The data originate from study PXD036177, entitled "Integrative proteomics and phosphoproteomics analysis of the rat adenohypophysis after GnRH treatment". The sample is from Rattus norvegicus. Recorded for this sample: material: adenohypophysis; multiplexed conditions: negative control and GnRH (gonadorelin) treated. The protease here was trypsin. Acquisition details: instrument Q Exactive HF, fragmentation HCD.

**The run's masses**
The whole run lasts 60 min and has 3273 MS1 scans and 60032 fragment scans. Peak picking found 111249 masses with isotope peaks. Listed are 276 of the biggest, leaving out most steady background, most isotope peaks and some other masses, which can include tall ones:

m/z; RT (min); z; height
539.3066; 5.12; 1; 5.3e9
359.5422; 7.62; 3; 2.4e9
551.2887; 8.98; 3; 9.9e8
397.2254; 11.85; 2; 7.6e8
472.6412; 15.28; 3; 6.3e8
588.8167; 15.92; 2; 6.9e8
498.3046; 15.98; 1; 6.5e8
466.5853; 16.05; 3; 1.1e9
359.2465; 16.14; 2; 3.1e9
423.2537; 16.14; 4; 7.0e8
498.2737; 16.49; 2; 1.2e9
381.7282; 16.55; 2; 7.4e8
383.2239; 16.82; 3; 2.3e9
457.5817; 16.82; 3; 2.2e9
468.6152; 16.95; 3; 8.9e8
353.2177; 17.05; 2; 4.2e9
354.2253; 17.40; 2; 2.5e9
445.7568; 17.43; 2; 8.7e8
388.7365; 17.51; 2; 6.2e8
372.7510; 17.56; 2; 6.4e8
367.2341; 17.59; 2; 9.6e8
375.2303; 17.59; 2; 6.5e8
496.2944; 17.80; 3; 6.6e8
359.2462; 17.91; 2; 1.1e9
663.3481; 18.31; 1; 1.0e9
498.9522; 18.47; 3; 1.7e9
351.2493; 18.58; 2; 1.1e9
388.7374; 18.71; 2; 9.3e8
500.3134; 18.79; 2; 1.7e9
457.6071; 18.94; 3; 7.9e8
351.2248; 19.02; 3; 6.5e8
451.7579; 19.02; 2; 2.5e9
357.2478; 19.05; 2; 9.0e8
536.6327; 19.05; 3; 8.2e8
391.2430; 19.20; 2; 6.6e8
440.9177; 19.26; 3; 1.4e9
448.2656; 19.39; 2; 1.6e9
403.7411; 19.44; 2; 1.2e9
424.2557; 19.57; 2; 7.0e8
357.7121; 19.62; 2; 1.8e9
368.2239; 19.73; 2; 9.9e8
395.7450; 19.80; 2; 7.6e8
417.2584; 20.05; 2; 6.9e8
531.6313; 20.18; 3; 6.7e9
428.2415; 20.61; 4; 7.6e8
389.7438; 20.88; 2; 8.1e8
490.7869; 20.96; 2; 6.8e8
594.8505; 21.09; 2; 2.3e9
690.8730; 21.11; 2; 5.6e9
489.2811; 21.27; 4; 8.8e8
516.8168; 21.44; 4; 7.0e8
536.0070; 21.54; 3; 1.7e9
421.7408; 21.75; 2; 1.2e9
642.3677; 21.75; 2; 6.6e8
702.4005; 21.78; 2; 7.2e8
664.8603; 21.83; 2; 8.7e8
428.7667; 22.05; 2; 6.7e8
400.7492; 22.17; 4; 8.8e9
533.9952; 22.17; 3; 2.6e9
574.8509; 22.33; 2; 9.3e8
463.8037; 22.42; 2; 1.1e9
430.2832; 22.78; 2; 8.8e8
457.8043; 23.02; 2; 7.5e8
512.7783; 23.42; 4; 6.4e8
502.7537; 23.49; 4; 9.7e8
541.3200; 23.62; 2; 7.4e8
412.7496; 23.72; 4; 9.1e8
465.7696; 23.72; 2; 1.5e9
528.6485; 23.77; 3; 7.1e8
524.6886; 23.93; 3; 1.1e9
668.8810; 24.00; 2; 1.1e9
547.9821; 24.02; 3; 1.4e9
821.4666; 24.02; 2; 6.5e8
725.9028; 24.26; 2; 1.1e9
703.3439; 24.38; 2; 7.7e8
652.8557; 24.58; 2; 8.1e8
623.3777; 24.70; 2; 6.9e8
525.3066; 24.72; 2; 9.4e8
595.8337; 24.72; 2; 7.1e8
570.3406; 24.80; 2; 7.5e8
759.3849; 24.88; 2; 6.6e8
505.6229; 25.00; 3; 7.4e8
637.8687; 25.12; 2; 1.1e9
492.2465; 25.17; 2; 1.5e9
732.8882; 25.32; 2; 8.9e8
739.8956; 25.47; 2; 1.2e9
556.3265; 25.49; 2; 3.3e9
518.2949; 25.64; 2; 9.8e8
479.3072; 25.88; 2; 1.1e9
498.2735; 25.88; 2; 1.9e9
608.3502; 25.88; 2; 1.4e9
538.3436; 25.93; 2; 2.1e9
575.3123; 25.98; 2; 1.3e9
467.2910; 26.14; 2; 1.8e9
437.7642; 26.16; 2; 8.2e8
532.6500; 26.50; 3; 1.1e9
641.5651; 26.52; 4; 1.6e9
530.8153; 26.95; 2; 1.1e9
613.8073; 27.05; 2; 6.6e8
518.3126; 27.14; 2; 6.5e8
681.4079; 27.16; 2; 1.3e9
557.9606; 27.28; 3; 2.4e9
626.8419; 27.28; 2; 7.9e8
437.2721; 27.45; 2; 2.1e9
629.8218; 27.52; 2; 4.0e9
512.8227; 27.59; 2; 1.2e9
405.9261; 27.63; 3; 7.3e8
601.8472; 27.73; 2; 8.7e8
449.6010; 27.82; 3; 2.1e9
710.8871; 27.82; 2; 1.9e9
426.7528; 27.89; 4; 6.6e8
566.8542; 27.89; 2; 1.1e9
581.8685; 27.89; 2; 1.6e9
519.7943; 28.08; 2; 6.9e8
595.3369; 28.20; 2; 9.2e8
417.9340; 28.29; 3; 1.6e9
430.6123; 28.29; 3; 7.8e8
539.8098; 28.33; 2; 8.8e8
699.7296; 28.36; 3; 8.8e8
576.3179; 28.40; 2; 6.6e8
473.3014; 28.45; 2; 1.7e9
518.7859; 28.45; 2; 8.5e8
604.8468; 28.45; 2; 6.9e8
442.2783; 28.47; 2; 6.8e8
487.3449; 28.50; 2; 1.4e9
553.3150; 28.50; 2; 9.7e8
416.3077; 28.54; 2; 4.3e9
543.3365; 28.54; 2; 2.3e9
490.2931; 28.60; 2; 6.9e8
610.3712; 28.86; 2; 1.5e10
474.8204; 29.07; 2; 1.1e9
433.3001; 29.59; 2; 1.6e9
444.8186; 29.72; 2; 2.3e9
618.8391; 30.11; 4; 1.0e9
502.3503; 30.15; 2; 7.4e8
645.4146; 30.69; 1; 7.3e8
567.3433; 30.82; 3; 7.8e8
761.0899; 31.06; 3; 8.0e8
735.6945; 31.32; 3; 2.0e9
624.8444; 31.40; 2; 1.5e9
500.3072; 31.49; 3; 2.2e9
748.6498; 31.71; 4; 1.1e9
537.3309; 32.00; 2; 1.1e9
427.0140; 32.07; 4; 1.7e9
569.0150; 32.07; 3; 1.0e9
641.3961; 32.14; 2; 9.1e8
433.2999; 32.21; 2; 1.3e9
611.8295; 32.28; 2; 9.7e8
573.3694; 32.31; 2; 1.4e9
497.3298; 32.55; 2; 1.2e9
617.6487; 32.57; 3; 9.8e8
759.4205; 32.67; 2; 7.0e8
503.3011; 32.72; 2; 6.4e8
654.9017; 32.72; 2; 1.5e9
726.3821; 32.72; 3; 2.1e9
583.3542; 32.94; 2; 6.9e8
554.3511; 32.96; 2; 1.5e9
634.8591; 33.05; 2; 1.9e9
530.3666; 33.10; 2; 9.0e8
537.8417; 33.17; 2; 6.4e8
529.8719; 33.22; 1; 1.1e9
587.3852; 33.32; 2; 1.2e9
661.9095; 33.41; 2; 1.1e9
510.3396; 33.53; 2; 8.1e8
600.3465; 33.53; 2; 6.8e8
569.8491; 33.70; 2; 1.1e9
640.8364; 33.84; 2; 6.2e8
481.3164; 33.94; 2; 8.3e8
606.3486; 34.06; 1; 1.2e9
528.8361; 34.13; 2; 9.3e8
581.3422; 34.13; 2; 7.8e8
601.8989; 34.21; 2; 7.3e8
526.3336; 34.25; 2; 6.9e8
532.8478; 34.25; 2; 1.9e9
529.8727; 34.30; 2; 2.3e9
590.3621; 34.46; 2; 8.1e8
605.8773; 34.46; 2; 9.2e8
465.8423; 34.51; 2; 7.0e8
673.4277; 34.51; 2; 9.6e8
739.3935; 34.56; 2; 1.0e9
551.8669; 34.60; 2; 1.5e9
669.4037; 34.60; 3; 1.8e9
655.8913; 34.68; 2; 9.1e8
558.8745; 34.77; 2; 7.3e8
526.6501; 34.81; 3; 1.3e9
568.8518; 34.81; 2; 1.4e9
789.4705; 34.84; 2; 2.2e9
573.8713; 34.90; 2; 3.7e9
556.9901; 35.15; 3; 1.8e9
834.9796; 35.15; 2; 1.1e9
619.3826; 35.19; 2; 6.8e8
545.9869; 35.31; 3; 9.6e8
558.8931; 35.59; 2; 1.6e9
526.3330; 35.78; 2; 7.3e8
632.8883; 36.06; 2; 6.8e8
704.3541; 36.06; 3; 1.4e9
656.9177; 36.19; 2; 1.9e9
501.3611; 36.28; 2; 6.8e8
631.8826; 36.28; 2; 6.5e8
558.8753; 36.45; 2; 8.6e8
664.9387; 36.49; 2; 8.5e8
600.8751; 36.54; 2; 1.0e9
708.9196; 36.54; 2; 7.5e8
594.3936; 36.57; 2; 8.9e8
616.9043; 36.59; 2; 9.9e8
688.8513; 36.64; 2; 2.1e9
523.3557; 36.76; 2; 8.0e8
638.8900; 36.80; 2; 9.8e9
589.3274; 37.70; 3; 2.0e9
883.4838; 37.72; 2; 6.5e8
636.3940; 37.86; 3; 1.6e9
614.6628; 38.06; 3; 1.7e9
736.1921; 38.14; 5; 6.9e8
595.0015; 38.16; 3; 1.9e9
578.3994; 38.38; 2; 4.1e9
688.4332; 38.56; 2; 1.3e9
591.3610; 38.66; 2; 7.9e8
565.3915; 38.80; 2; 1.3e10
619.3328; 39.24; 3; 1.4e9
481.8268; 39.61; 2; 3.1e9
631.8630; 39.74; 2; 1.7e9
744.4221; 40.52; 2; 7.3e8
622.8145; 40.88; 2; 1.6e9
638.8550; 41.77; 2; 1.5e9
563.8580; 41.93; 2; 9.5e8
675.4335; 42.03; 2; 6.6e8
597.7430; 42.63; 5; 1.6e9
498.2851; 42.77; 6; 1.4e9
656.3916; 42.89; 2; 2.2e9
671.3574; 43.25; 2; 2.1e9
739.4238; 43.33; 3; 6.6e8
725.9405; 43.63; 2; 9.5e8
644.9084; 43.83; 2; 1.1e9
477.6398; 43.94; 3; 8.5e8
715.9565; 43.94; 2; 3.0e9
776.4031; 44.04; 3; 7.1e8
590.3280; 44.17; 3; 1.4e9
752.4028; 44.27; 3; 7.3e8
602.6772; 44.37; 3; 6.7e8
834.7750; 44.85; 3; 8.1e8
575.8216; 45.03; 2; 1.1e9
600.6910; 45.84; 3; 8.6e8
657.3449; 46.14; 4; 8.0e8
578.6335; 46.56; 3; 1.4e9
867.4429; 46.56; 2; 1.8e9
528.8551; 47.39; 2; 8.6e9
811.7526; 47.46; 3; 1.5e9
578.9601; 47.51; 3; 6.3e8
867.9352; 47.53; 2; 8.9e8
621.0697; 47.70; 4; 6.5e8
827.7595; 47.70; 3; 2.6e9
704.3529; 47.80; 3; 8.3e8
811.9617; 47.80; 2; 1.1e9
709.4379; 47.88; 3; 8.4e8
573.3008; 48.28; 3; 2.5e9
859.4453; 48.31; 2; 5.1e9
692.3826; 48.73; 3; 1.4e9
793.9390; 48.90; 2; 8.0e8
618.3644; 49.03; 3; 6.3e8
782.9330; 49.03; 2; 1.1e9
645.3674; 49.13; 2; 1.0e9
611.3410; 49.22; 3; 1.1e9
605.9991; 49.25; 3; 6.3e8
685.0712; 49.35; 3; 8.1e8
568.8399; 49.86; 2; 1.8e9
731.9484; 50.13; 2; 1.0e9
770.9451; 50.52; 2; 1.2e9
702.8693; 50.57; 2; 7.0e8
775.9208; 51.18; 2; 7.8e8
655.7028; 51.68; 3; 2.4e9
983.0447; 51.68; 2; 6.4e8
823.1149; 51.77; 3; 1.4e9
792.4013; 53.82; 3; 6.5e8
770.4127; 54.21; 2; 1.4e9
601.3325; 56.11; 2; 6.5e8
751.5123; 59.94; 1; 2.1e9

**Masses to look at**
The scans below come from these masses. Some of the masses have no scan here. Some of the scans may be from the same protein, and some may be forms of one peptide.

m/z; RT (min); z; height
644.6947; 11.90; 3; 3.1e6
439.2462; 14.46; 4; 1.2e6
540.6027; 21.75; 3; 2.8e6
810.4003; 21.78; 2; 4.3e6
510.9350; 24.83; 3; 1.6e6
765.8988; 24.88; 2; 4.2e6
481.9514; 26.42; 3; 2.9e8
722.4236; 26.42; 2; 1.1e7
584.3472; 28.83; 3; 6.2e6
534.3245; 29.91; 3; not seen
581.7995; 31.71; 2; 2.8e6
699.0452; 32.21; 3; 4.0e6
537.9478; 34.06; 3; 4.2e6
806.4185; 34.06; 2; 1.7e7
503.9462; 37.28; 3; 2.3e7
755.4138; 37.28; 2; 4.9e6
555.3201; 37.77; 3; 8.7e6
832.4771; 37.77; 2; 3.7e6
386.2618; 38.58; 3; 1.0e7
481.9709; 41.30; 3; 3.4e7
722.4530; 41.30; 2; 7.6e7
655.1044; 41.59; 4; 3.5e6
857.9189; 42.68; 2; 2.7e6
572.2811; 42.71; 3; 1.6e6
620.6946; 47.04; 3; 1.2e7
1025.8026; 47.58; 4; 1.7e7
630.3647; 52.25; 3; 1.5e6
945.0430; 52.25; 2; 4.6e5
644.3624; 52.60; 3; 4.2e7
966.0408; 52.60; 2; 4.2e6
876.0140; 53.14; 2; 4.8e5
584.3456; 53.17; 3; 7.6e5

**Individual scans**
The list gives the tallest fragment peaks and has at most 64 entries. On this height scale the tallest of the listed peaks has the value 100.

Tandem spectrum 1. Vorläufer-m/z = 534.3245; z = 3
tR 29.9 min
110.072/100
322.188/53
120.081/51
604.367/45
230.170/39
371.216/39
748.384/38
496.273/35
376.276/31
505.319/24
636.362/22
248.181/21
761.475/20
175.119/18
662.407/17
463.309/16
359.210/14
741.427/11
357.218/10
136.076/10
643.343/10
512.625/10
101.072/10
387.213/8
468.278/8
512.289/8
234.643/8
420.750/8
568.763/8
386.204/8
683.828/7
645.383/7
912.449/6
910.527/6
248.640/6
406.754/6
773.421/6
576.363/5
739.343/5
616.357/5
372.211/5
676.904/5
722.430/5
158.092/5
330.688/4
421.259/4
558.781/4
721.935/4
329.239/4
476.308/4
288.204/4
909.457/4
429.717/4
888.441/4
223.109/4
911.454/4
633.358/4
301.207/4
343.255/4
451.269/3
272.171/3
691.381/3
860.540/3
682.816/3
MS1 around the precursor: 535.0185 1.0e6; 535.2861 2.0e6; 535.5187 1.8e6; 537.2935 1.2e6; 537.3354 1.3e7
Assignments: 376.276: y1+; 463.309: y2+; 662.407: y4+; 761.475: y5+; 860.540: y6+; 329.239: b1+; 476.308: b2+; 604.367: b3+; 741.427: b4+; 371.216: b4++; 420.750: b5++; 645.383: y4-NH3+; 386.204: int(VQAS); 101.072: Imm-Q; 110.072: Imm-H; 120.081: Imm-F; 230.170: tag ion
Sequence: (+229.16)-VFQHVVQASK(+229.16)
Posterior probability: 0.99

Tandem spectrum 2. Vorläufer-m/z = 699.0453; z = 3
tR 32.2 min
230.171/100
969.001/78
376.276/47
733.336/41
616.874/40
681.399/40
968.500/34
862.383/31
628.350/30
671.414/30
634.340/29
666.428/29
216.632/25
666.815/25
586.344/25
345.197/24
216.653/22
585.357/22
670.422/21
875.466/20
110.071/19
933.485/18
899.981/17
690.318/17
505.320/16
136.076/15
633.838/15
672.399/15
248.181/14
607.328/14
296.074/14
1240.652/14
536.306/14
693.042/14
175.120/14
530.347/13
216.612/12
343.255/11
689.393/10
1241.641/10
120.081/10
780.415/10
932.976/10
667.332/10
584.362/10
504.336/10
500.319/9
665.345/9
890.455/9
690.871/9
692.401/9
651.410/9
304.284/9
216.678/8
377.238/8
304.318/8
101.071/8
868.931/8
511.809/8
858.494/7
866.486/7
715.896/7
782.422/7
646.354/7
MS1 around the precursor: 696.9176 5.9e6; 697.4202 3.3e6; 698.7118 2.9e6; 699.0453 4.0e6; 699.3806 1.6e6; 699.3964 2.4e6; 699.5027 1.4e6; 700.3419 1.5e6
Assignments: 376.276: y1+; 536.306: y2+; 665.345: y3+; 511.809: y4++; 616.874: y6++; 681.399: y7++; 782.422: y9++; 875.466: y10++; 345.197: b1+; 733.336: b4+; 862.383: b5+; 672.399: y7-H2O++; 693.042: parent-NH3+++; 230.171: tag ion
Sequence: (+229.16)-DWSDEPIK(+229.16)EC(+57.02)K(+229.16) with an M+1 precursor
Posterior probability: 0.99

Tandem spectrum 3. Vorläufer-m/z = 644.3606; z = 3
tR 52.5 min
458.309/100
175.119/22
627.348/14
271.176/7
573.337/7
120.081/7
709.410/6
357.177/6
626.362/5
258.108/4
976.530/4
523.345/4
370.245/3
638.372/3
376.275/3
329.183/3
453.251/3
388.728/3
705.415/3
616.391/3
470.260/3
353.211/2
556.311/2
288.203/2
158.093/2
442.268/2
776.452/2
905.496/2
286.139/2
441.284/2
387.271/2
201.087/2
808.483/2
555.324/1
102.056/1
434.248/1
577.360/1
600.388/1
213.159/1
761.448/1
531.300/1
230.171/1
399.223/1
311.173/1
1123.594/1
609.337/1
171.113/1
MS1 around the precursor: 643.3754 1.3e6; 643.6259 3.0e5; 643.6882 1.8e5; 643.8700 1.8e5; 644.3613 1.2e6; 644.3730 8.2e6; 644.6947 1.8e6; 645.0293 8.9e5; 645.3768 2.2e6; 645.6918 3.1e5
Assignments: 376.275: y1+; 523.345: y2+; 638.372: y3+; 709.410: y4+; 808.483: y5+; 577.360: b3+; 705.415: b4+; 776.452: b5+; 905.496: b6+; 976.530: b7+; 1123.594: b8+; 311.173: y3-NH3++; 102.056: Imm-E; 120.081: Imm-F; 230.171: tag ion
Sequence: (+229.16)-ALYQAEAFVADFK(+229.16)
Posterior probability: 0.99

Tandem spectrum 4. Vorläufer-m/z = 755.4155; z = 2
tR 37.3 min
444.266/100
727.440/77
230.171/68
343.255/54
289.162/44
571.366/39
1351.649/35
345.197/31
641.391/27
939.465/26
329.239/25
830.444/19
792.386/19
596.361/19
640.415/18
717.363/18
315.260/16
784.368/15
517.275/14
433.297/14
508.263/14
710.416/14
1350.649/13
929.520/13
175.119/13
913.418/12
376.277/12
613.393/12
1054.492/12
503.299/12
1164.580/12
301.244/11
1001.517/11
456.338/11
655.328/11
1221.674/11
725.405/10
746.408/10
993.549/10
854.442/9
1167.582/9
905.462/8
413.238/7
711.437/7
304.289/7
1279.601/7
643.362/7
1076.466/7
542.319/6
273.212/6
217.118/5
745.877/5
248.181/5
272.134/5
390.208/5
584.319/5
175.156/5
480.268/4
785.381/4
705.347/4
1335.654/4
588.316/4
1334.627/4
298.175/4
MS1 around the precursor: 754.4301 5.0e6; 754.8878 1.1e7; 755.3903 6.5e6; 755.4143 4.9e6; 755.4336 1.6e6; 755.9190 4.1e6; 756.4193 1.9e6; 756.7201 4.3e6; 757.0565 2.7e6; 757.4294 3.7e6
Assignments: 175.119: y1+; 289.162: y2+; 517.275: y4+; 939.465: y8+; 1054.492: y9+; 1167.582: y10+; 343.255: b1+; 456.338: b2+; 571.366: b3+; 993.549: b7+; 1221.674: b9+; 272.134: y2-NH3+; 315.260: a1+; 746.408: parent-H2O++; 230.171: tag ion
Sequence: (+229.16)-IIN(+0.98)GHLDLDNR
Posterior probability: 0.99

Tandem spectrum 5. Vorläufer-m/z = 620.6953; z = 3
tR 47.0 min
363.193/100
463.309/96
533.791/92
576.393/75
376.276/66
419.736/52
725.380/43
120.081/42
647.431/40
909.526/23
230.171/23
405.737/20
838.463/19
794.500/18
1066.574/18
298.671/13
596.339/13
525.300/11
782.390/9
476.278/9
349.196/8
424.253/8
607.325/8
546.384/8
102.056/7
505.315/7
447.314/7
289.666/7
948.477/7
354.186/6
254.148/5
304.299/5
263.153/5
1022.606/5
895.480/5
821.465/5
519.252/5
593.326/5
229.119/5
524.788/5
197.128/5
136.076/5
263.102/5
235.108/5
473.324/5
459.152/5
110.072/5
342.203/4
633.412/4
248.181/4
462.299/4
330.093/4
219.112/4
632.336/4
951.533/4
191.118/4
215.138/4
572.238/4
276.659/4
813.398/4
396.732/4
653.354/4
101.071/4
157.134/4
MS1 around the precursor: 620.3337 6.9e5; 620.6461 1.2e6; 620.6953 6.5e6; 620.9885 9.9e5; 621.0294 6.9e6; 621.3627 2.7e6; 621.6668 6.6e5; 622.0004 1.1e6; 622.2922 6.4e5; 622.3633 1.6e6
Assignments: 376.276: y1+; 463.309: y2+; 576.393: y3+; 647.431: y4+; 794.500: y5+; 909.526: y6+; 1022.606: y7+; 424.253: b2+; 525.300: b3+; 263.153: b3++; 596.339: b4+; 298.671: b4++; 725.380: b5+; 363.193: b5++; 838.463: b6+; 419.736: b6++; 476.278: b7++; 1066.574: b8+; 533.791: b8++; 607.325: b9++; 254.148: b3-H2O++; 289.666: b4-H2O++; 354.186: b5-H2O++; 524.788: b8-H2O++; 191.118: int(FA-CO); 219.112: int(FA); 229.119: int(LD); 235.108: int(DF-CO); 263.102: int(DF); 342.203: int(ILD); 102.056: Imm-E; 110.072: Imm-H; 120.081: Imm-F; 230.171: tag ion
Sequence: (+229.16)-GHTAEILDFALSK(+229.16)
Posterior probability: 0.99

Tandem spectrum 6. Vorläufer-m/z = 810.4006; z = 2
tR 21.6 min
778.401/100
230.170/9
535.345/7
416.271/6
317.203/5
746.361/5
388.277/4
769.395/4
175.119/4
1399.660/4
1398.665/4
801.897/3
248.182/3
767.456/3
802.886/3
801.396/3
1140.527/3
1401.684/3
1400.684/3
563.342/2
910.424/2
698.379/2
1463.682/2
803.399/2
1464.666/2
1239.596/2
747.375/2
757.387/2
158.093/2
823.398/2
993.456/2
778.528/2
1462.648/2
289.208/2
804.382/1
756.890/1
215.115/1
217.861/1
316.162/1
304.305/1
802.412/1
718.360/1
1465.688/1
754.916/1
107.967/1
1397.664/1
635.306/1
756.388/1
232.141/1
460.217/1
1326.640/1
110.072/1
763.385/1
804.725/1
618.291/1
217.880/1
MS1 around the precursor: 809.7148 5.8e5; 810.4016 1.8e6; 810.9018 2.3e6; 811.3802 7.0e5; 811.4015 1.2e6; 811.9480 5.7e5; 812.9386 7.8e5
Assignments: 175.119: y1+; 232.141: y2+; 635.306: y7+; 823.398: y9+; 910.424: y10+; 317.203: b1+; 416.271: b2+; 563.342: b3+; 158.093: y1-NH3+; 215.115: y2-NH3+; 316.162: y3-NH3+; 460.217: y5-NH3+; 618.291: y7-NH3+; 993.456: y11-CH4SO+; 1140.527: y12-CH4SO+; 1239.596: y13-CH4SO+; 289.208: a1+; 388.277: a2+; 535.345: a3+; 778.401: parent-CH4SO++; 801.396: parent-H2O++; 230.170: tag ion; 801.897: parent-H2O++ isotope
Sequence: (+229.16)-SVFM(+15.99)SSTSASGTGR
Posterior probability: 0.99

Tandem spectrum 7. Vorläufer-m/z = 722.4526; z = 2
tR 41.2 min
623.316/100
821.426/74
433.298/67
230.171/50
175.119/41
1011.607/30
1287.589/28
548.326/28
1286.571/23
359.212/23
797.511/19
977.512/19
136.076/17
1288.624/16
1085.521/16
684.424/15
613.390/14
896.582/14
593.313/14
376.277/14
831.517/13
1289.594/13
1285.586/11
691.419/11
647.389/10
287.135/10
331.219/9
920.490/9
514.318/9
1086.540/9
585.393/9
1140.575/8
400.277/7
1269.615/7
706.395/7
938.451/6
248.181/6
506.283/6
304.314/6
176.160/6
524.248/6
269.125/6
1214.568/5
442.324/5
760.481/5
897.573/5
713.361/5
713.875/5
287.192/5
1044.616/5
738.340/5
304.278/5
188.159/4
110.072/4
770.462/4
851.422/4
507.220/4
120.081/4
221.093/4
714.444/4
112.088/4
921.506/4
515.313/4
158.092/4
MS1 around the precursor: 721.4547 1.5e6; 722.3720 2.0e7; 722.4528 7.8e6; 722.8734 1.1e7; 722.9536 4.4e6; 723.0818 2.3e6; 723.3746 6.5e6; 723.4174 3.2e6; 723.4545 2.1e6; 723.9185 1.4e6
Assignments: 376.277: y1+; 433.298: y2+; 548.326: y3+; 647.389: y4+; 760.481: y5+; 831.517: y6+; 1044.616: y8+; 287.192: b1+; 400.277: b2+; 514.318: b3+; 613.390: b4+; 684.424: b5+; 797.511: b6+; 896.582: b7+; 1011.607: b8+; 585.393: a4+; 230.171: tag ion
Sequence: (+229.16)-GINVALVN(+0.98)GK(+229.16)
Posterior probability: 0.99

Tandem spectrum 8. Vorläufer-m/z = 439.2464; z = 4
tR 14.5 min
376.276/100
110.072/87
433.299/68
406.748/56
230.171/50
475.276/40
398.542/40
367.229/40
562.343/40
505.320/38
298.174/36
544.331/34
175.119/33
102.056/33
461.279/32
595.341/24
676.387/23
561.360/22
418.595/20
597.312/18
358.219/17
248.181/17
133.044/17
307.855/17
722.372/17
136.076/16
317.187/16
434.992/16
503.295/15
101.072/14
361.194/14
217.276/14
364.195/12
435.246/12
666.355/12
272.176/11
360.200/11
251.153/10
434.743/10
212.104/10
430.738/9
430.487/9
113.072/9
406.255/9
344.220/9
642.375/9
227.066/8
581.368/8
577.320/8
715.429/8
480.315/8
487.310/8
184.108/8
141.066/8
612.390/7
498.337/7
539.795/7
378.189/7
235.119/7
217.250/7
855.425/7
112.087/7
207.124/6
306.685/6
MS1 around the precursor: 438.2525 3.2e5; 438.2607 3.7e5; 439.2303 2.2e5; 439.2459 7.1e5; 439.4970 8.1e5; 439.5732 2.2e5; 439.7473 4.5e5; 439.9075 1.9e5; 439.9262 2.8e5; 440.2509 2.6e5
Assignments: 376.276: y1+; 433.299: y2+; 561.360: y3+; 676.387: y4+; 251.153: b2++; 715.429: b4+; 358.219: b4++; 406.748: b5++; 475.276: b6++; 317.187: b6+++; 539.795: b7++; 360.200: b7+++; 597.312: b8++; 398.542: b8+++; 544.331: y3-NH3+; 434.743: parent-H2O++++; 434.992: parent-NH3++++; 207.124: int(PH-CO); 235.119: int(PH); 101.072: Imm-Q; 102.056: Imm-E; 110.072: Imm-H; 112.087: Imm-R-NH3; 230.171: tag ion; 435.246: parent-NH3++++ isotope
Sequence: (+229.16)-RDTLPHEDQGK(+229.16)
Posterior probability: 0.99

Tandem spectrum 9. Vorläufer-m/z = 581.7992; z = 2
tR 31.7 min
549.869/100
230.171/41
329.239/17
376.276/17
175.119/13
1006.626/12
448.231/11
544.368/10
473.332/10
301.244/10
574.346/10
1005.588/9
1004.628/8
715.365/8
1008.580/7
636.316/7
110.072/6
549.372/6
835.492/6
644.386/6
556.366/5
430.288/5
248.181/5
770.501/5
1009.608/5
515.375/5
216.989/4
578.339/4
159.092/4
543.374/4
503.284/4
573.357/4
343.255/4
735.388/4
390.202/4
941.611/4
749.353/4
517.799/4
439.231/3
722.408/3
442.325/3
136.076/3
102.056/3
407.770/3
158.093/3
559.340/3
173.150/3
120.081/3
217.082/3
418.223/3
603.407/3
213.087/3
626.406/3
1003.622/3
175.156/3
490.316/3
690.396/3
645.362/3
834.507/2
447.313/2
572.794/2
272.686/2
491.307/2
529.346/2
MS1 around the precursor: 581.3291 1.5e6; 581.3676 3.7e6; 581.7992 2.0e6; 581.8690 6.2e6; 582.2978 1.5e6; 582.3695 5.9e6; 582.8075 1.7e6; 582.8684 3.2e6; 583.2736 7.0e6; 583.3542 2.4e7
Assignments: -
Sequence: unassigned

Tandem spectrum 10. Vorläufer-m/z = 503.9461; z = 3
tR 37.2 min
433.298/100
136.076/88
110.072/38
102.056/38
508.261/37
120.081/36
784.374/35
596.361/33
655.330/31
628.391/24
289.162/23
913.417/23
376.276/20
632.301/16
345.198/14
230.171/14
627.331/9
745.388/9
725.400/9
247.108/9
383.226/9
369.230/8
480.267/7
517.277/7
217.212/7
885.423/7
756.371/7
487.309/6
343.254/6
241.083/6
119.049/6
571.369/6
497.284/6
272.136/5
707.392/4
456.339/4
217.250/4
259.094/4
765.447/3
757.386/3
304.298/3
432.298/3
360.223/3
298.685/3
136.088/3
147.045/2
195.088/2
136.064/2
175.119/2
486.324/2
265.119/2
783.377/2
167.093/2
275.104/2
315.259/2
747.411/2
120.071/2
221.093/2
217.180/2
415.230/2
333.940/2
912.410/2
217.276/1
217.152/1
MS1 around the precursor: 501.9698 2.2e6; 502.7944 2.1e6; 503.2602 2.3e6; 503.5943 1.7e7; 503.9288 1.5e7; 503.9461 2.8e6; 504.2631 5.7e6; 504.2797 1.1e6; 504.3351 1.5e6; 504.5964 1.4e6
Same neutral mass as scan 4, in a different charge state and at about the same time. The peaks in common include scan 4's b1+, b2+, b3+, y1+, y2+ and y4+.
Assignments: 175.119: y1+; 289.162: y2+; 517.277: y4+; 632.301: y5+; 745.388: y6+; 343.254: b1+; 456.339: b2+; 571.369: b3+; 628.391: b4+; 765.447: b5+; 383.226: b5++; 497.284: b7++; 272.136: y2-NH3+; 315.259: a1+; 110.072: Imm-H; 230.171: tag ion
Sequence: (+229.16)-IIN(+0.98)GHLDLDNR
Posterior probability: 0.99

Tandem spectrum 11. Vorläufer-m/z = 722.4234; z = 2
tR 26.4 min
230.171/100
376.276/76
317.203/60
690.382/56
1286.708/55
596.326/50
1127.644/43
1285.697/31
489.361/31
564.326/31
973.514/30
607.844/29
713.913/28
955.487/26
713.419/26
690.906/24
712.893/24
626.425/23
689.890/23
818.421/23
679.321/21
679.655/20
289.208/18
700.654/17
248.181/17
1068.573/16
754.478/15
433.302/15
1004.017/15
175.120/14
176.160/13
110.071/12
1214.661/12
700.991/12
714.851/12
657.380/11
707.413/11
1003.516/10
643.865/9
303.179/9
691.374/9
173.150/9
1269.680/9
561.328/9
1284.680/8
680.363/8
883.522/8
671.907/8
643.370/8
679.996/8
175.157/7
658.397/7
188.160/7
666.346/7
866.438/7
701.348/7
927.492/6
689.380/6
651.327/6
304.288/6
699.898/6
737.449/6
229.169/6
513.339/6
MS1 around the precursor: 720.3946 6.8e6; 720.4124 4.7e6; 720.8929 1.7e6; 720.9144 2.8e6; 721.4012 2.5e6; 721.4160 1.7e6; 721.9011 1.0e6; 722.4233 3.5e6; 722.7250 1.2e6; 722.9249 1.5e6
Assignments: 376.276: y1+; 489.361: y2+; 626.425: y3+; 754.478: y4+; 883.522: y5+; 1127.644: y7+; 564.326: y7++; 317.203: b1+; 561.328: b3+; 818.421: b5+; 955.487: b6+; 1068.573: b7+; 737.449: y4-NH3+; 289.208: a1+; 927.492: a6+; 713.419: parent-H2O++; 713.913: parent-NH3++; 110.071: Imm-H; 230.171: tag ion
Sequence: (+229.16)-SPFEQHIK(+229.16)
Posterior probability: 0.99

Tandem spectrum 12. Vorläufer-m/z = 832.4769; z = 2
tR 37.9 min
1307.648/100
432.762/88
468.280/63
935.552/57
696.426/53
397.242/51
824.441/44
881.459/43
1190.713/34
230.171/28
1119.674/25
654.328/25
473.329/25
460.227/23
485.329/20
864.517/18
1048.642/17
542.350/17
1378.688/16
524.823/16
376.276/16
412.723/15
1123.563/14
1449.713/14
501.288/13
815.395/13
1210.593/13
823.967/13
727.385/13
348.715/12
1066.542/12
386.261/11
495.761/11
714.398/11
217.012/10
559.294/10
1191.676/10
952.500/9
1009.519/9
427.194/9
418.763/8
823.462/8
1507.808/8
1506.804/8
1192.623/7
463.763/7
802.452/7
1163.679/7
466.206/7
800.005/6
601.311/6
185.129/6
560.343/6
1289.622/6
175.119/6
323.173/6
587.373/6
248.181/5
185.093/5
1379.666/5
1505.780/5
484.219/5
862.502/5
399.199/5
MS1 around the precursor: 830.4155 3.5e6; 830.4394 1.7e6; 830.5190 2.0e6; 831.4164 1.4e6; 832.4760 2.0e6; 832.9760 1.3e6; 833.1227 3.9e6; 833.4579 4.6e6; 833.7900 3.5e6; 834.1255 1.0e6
Assignments: 376.276: y1+; 473.329: y2+; 587.373: y3+; 862.502: y5+; 386.261: b2+; 501.288: b3+; 802.452: b6+; 823.967: parent-NH3++; 230.171: tag ion
Sequence: (+229.16)-GVDSTIFQNPK(+229.16)
Posterior probability: 0.90
Another precursor seems to contribute: (+229.16)-GVVGPGPAAIAAPSGGGAGPPAVGGGGGR/3 at m/z 833.12, with 175.119: y1+; 460.227: y6+; 485.329: b3+; 542.350: b4+; 559.294: y7+; 696.426: b6+; 727.385: y9+; 824.441: y10+; 864.517: b8+; 881.459: y11+; 935.552: b9+; 952.500: y12+; 1009.519: y13+; 1048.642: b10+; 1066.542: y14+; 1119.674: b11+; 1123.563: y15+; 1190.713: b12+; 1210.593: y16+; 1307.648: y17+; 1378.688: y18+; 1449.713: y19+

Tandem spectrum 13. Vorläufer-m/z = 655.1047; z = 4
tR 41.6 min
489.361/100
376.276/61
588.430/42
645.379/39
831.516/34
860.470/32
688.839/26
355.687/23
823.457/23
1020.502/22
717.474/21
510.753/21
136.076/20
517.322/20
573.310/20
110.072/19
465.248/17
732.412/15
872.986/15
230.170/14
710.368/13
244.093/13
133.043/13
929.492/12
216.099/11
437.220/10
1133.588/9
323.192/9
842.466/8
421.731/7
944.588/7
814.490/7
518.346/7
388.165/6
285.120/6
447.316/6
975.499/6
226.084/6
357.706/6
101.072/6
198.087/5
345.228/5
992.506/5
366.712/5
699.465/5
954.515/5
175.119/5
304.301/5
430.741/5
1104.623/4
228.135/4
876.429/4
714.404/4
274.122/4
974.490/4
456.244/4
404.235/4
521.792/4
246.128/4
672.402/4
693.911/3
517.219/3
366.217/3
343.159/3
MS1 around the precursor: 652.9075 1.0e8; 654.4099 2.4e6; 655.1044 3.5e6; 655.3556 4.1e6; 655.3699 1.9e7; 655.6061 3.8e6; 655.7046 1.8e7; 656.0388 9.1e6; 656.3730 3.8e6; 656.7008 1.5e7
Assignments: 175.119: y1+; 345.228: y3+; 672.402: y6+; 693.911: y10++; 823.457: y13++; 872.986: y14++; 954.515: y15++; 573.310: b3+; 710.368: b4+; 355.687: b4++; 437.220: b5++; 110.072: Imm-H; 136.076: Imm-Y; 230.170: tag ion
Sequence: (+229.16)-DVEHYVGSDK(+229.16)EIDVIDVAR
Posterior probability: 0.90

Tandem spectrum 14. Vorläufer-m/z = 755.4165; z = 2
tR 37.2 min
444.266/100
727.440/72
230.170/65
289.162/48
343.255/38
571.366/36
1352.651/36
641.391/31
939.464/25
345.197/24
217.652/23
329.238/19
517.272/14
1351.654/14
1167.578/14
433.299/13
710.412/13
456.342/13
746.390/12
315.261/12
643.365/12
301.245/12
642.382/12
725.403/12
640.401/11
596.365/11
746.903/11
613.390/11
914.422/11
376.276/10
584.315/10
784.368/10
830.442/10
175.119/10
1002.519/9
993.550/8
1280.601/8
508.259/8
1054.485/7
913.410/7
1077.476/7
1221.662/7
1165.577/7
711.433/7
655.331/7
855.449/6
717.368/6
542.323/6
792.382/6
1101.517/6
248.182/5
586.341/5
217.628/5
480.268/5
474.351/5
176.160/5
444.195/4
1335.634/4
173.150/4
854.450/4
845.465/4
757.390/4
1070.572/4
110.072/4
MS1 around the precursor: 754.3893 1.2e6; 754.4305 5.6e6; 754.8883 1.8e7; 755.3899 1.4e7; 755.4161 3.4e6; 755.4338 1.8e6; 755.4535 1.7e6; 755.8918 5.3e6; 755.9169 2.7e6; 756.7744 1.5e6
The same neutral mass as scan 10, at another charge and at about the same time. Shared peaks include that scan's b1+, b2+, b3+, y1+, y2+ and y4+.
Assignments: 175.119: y1+; 289.162: y2+; 517.272: y4+; 939.464: y8+; 1054.485: y9+; 1167.578: y10+; 343.255: b1+; 456.342: b2+; 571.366: b3+; 993.550: b7+; 1221.662: b9+; 315.261: a1+; 746.903: parent-NH3++; 110.072: Imm-H; 230.170: tag ion
Sequence: (+229.16)-IIN(+0.98)GHLDLDNR
Posterior probability: 0.99

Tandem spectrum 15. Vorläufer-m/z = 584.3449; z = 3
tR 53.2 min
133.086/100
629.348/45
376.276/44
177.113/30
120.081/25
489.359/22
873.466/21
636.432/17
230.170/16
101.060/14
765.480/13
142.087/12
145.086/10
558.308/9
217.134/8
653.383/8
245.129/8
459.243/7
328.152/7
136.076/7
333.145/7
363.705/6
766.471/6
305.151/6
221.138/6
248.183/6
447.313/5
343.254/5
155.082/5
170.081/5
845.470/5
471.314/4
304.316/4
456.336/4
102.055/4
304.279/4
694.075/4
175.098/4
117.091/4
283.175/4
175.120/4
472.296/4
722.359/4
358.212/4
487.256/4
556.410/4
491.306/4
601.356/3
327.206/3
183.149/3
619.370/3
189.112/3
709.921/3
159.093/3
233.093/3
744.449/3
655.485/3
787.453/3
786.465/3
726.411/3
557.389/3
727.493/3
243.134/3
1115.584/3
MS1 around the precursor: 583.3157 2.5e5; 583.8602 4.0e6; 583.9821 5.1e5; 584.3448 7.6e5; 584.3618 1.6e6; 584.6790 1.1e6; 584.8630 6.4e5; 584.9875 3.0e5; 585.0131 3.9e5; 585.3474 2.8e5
Assignments: 376.276: y1+; 489.359: y2+; 636.432: y3+; 765.480: y4+; 459.243: b3+; 558.308: b4+; 629.348: b5+; 726.411: b6+; 873.466: b7+; 1115.584: b9+; 845.470: a7+; 358.212: int(PFI); 487.256: int(PFIE); 102.055: Imm-E; 120.081: Imm-F; 230.170: tag ion
Sequence: (+229.16)-GGDVAPFIEFLK(+229.16)
Posterior probability: 0.99

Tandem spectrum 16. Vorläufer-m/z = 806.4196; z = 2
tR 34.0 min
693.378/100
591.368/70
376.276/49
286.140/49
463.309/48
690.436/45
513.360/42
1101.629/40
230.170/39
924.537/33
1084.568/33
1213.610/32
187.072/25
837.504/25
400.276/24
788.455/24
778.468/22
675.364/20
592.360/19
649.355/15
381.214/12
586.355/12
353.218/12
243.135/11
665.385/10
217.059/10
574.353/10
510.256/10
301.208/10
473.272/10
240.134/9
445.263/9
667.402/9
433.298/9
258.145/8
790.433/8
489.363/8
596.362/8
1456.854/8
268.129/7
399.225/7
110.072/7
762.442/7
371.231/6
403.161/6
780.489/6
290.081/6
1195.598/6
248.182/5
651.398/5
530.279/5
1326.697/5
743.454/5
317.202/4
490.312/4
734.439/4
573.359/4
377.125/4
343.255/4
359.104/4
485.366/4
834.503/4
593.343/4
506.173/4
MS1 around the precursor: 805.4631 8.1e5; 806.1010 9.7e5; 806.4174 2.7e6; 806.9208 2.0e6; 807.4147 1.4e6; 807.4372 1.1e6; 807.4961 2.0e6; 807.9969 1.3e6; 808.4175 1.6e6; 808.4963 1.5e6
Assignments: 376.276: y1+; 463.309: y2+; 591.368: y3+; 690.436: y4+; 837.504: y5+; 924.537: y6+; 1084.568: y7+; 1213.610: y8+; 1326.697: y9+; 187.072: b2+; 286.140: b3+; 399.225: b4+; 573.359: y3-H2O+; 1195.598: y8-H2O+; 268.129: b3-H2O+; 381.214: b4-H2O+; 510.256: b5-H2O+; 258.145: a3+; 371.231: a4+; 243.135: int(IE); 290.081: int(EC(+57.02)); 230.170: tag ion
Sequence: EGVIEC(+57.02)SFVQSK(+229.16)
Posterior probability: 0.99

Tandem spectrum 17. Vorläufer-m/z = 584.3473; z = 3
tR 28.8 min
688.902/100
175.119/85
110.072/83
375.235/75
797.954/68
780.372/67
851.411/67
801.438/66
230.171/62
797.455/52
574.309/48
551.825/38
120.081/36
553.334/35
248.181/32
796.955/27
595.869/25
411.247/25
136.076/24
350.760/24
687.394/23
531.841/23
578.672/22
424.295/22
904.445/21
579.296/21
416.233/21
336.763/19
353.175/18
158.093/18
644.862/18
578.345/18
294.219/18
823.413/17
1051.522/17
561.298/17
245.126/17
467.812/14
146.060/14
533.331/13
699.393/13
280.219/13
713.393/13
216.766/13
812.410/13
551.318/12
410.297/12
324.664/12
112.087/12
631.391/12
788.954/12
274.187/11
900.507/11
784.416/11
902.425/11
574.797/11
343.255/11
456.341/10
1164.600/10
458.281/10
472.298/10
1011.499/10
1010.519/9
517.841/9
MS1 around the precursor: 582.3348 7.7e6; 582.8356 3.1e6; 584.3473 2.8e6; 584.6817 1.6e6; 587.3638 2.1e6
Assignments: 175.119: y1+; 375.235: y3+; 561.298: y5+; 904.445: y8+; 1051.522: y9+; 1164.600: y10+; 294.219: b1++; 350.760: b2++; 424.295: b3++; 467.812: b4++; 531.841: b5++; 595.869: b6++; 631.391: b7++; 688.902: b8++; 788.954: b10++; 158.093: y1-NH3+; 245.126: y2-NH3+; 578.345: parent-H2O+++; 578.672: parent-NH3+++; 112.087: Imm-R-NH3; 120.081: Imm-F; 230.171: tag ion
Sequence: (+229.16)-K(+229.16)IFSQQADLSR
Posterior probability: 0.99

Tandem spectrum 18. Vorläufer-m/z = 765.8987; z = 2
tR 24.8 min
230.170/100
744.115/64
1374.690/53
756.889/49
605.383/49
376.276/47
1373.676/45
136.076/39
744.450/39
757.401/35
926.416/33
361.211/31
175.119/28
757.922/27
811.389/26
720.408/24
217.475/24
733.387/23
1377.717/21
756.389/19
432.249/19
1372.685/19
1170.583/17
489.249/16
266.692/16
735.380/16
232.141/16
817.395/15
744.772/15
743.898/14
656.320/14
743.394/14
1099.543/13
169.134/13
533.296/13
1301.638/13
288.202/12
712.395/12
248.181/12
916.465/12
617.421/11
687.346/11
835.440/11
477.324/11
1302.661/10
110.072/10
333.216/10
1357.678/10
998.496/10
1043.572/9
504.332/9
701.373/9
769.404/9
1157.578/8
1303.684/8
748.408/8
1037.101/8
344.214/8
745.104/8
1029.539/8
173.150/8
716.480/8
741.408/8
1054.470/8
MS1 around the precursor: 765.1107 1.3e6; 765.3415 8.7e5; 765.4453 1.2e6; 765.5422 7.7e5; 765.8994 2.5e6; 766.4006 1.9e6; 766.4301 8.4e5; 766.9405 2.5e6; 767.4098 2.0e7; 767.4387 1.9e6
Assignments: 376.276: y1+; 477.324: y2+; 605.383: y4+; 720.408: y5+; 835.440: y6+; 998.496: y7+; 1099.543: y8+; 1170.583: y9+; 361.211: b1+; 432.249: b2+; 533.296: b3+; 811.389: b5+; 926.416: b6+; 1054.470: b8+; 333.216: a1+; 756.889: parent-H2O++; 136.076: Imm-Y; 230.170: tag ion
Sequence: (+229.16)-MATYDDGATK(+229.16)
Posterior probability: 0.99

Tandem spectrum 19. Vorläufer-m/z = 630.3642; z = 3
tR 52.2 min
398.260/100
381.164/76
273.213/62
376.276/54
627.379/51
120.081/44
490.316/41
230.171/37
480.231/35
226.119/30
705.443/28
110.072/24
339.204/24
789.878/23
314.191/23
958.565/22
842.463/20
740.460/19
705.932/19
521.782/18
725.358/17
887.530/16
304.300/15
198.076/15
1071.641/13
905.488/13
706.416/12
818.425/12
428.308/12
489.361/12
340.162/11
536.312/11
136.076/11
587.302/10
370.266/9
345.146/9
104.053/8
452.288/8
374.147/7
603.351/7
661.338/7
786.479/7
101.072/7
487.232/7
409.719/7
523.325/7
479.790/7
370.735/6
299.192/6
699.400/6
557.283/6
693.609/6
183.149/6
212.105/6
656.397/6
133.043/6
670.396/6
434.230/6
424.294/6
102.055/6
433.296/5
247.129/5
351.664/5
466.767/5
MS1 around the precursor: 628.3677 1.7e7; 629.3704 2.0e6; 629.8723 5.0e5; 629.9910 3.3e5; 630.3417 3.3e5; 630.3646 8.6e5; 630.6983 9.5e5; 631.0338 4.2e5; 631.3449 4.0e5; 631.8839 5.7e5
Assignments: 376.276: y1+; 490.316: y2+; 627.379: y3+; 314.191: y3++; 740.460: y4+; 370.735: y4++; 887.530: y5+; 958.565: y6+; 479.790: y6++; 1071.641: y7+; 381.164: b1+; 480.231: b2+; 818.425: b5+; 339.204: int(PQI); 452.288: int(PQII); 523.325: int(PQIIA); 670.396: int(PQIIAF); 101.072: Imm-Q; 110.072: Imm-H; 120.081: Imm-F; 230.171: tag ion
Sequence: (+229.16)-C(+47.98)VPQIIAFLHNK(+229.16)
Posterior probability: 0.90

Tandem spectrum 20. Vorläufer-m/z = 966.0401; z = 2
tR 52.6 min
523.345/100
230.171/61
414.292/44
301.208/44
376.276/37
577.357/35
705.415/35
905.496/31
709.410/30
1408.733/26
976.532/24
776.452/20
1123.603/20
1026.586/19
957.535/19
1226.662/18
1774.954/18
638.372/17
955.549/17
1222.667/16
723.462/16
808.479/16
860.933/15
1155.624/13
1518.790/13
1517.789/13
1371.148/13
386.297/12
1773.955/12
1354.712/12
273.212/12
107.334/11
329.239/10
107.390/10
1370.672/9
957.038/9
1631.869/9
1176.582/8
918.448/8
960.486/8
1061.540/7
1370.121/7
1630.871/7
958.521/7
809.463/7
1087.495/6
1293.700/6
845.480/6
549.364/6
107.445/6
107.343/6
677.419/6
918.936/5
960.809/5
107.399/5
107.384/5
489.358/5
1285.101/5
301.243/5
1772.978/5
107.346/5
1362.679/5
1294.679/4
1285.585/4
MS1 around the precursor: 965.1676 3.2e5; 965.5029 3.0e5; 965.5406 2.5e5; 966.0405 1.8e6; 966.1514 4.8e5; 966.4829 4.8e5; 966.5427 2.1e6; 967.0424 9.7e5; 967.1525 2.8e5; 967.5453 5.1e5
Same neutral mass as scan 3, at another charge and at about the same time. Shared peaks include scan 3's b6+, b7+, b8+, y1+, y2+, y3+, y4+ and y5+.
Assignments: 376.276: y1+; 523.345: y2+; 638.372: y3+; 709.410: y4+; 808.479: y5+; 955.549: y6+; 1026.586: y7+; 1155.624: y8+; 1226.662: y9+; 1354.712: y10+; 1517.789: y11+; 1630.871: y12+; 301.208: b1+; 414.292: b2+; 577.357: b3+; 705.415: b4+; 776.452: b5+; 905.496: b6+; 976.532: b7+; 1123.603: b8+; 1222.667: b9+; 1293.700: b10+; 1408.733: b11+; 958.521: b7-H2O+; 273.212: a1+; 386.297: a2+; 549.364: a3+; 677.419: a4+; 957.038: parent-H2O++; 957.535: parent-NH3++; 230.171: tag ion; 1518.790: y11+ isotope; 1631.869: y12+ isotope
Sequence: (+229.16)-ALYQAEAFVADFK(+229.16)
Posterior probability: 0.99

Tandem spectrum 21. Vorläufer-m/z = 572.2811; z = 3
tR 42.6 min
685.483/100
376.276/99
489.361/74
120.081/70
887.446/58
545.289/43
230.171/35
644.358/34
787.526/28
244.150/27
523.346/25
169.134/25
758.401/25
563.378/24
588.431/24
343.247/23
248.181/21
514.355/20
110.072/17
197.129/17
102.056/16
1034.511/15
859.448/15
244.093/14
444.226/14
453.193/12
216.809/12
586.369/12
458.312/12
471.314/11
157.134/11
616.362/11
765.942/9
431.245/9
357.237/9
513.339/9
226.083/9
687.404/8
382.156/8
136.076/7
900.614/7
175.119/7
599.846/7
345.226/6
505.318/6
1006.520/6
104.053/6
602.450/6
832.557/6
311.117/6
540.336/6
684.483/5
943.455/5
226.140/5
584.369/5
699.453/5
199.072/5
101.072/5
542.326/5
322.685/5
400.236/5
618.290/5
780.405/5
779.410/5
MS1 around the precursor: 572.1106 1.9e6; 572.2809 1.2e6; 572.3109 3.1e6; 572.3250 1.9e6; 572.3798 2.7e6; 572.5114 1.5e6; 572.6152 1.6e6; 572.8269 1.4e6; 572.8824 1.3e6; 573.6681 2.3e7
Assignments: 175.119: y1+; 345.226: y3+; 458.312: y4+; 586.369: y5+; 699.453: y6+; 311.117: b2+; 382.156: b3+; 453.193: b4+; 101.072: Imm-Q; 102.056: Imm-E; 104.053: Imm-M; 110.072: Imm-H
Sequence: (+42.01)-MHAAMSESELQLVAR
Posterior probability: 0.90

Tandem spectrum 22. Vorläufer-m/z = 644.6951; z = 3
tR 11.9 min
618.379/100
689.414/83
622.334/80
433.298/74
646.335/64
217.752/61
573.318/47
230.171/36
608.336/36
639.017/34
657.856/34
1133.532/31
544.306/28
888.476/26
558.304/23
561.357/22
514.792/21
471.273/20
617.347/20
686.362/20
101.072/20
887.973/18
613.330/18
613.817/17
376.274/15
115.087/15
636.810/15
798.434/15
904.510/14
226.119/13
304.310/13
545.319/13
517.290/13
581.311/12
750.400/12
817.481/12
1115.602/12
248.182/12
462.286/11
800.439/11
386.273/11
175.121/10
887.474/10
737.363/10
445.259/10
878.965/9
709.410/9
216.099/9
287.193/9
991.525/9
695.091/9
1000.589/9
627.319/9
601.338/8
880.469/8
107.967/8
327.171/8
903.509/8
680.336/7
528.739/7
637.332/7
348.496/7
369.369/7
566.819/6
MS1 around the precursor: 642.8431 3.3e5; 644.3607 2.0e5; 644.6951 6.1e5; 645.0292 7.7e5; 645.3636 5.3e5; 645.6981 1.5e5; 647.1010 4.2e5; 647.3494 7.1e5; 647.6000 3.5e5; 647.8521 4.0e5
Assignments: 376.274: y1+; 433.298: y2+; 561.357: y3+; 618.379: y4+; 689.414: y5+; 817.481: y6+; 904.510: y7+; 991.525: y8+; 386.273: b1+; 471.273: b7++; 514.792: b8++; 1115.602: b9+; 558.304: b9++; 622.334: b10++; 657.856: b11++; 686.362: b12++; 750.400: b13++; 800.439: y6-NH3+; 887.474: y7-NH3+; 709.410: b5-NH3+; 613.330: b10-H2O++; 613.817: b10-NH3++; 639.017: parent-NH3+++; 216.099: int(SQ); 101.072: Imm-Q; 230.171: tag ion
Sequence: (+229.16)-RPSVGSQSSQAGQGK(+229.16)
Posterior probability: 0.99

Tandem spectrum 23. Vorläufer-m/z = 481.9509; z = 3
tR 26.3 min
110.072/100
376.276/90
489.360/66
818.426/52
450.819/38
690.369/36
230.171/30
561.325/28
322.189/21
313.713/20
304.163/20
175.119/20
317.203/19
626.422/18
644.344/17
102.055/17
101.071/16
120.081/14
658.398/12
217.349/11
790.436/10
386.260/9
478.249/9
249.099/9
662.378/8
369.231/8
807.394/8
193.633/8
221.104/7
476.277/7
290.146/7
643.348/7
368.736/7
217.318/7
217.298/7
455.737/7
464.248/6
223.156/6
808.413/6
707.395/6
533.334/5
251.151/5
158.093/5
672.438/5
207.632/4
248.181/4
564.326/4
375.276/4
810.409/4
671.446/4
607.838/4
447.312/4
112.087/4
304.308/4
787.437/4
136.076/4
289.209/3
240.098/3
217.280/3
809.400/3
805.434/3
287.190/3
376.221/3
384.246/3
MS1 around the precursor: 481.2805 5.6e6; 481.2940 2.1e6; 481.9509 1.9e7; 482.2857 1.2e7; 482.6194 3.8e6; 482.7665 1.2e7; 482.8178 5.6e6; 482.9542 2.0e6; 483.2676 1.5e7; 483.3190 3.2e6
Same neutral mass as scan 11, at another charge and at about the same time. Recurring here: that scan's b1+, b3+, b5+, y1+, y2+, y3+ and y7++.
Assignments: 376.276: y1+; 489.360: y2+; 626.422: y3+; 313.713: y3++; 564.326: y7++; 317.203: b1+; 561.325: b3+; 690.369: b4+; 818.426: b5+; 478.249: b6++; 369.231: y4-NH3++; 289.209: a1+; 386.260: a2+; 533.334: a3+; 790.436: a5+; 476.277: parent-NH3+++; 223.156: int(HI-CO); 251.151: int(HI); 101.071: Imm-Q; 102.055: Imm-E; 110.072: Imm-H; 120.081: Imm-F; 230.171: tag ion
Sequence: (+229.16)-SPFEQHIK(+229.16)
Posterior probability: 0.99

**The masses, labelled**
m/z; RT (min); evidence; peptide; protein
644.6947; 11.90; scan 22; (+229.16)-RPSVGSQSSQAGQGK(+229.16); Phf8
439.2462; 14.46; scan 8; (+229.16)-RDTLPHEDQGK(+229.16); Serpina3k
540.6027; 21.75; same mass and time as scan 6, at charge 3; (+229.16)-SVFM(+15.99)SSTSASGTGR; Ufl1
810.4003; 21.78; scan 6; (+229.16)-SVFM(+15.99)SSTSASGTGR; Ufl1
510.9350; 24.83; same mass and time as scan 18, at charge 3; (+229.16)-MATYDDGATK(+229.16); Fam3c
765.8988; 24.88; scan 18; (+229.16)-MATYDDGATK(+229.16); Fam3c
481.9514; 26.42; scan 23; (+229.16)-SPFEQHIK(+229.16); Fam3c
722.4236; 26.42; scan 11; (+229.16)-SPFEQHIK(+229.16); Fam3c
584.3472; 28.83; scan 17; (+229.16)-K(+229.16)IFSQQADLSR; Serpina3k
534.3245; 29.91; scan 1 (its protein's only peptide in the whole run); (+229.16)-VFQHVVQASK(+229.16); Serpine1 (rests on one peptide)
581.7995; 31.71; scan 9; no label; -
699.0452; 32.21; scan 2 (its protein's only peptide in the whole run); (+229.16)-DWSDEPIK(+229.16)EC(+57.02)K(+229.16) with an M+1 precursor; Ldlr (rests on one peptide)
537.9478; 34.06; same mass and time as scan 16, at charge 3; EGVIEC(+57.02)SFVQSK(+229.16); Mdh2
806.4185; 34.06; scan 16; EGVIEC(+57.02)SFVQSK(+229.16); Mdh2
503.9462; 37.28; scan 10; (+229.16)-IIN(+0.98)GHLDLDNR; Ufl1
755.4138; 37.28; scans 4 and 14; (+229.16)-IIN(+0.98)GHLDLDNR; Ufl1
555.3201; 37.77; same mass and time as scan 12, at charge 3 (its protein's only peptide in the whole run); (+229.16)-GVDSTIFQNPK(+229.16); Ascc1 (rests on one peptide)
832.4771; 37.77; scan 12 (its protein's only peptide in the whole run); (+229.16)-GVDSTIFQNPK(+229.16); Ascc1 (rests on one peptide)
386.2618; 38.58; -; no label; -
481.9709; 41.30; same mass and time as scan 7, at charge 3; (+229.16)-GINVALVN(+0.98)GK(+229.16); Fam3c
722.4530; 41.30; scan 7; (+229.16)-GINVALVN(+0.98)GK(+229.16); Fam3c
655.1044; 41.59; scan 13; (+229.16)-DVEHYVGSDK(+229.16)EIDVIDVAR; Phf8
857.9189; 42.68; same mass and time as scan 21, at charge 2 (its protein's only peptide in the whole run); (+42.01)-MHAAMSESELQLVAR; Galns (rests on one peptide)
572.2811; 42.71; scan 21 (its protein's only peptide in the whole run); (+42.01)-MHAAMSESELQLVAR; Galns (rests on one peptide)
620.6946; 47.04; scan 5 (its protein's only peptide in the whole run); (+229.16)-GHTAEILDFALSK(+229.16); Aamp (rests on one peptide)
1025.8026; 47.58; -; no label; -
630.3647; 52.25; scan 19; (+229.16)-C(+47.98)VPQIIAFLHNK(+229.16); Ufl1
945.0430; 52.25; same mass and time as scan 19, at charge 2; (+229.16)-C(+47.98)VPQIIAFLHNK(+229.16); Ufl1
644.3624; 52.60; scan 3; (+229.16)-ALYQAEAFVADFK(+229.16); Serpina3k
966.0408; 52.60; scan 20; (+229.16)-ALYQAEAFVADFK(+229.16); Serpina3k
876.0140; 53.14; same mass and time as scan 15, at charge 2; (+229.16)-GGDVAPFIEFLK(+229.16); Fam3c
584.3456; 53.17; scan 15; (+229.16)-GGDVAPFIEFLK(+229.16); Fam3c

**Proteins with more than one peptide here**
- Scans 3, 8, 17 and 20: 3 peptides of Serine protease inhibitor A3K (Serpina3k, P05545). These scans cover residues 26-36, 155-167 and 331-341 of its 416 residues.
- Scans 4, 6, 10, 14 and 19: 3 peptides of E3 UFM1-protein ligase 1 (Ufl1, B2GV24). These scans cover residues 164-174, 519-532 and 707-718 of its 793 residues.
- Scans 7, 11, 15, 18 and 23: 4 peptides of Protein FAM3C (Fam3c, Q810F4). These scans cover residues 103-112, 126-137, 147-156 and 194-201 of its 227 residues.
- Scans 13 and 22: 2 peptides of Histone lysine demethylase PHF8 (Phf8, D4AD31). These scans cover residues 146-164 and 982-996 of its 1023 residues.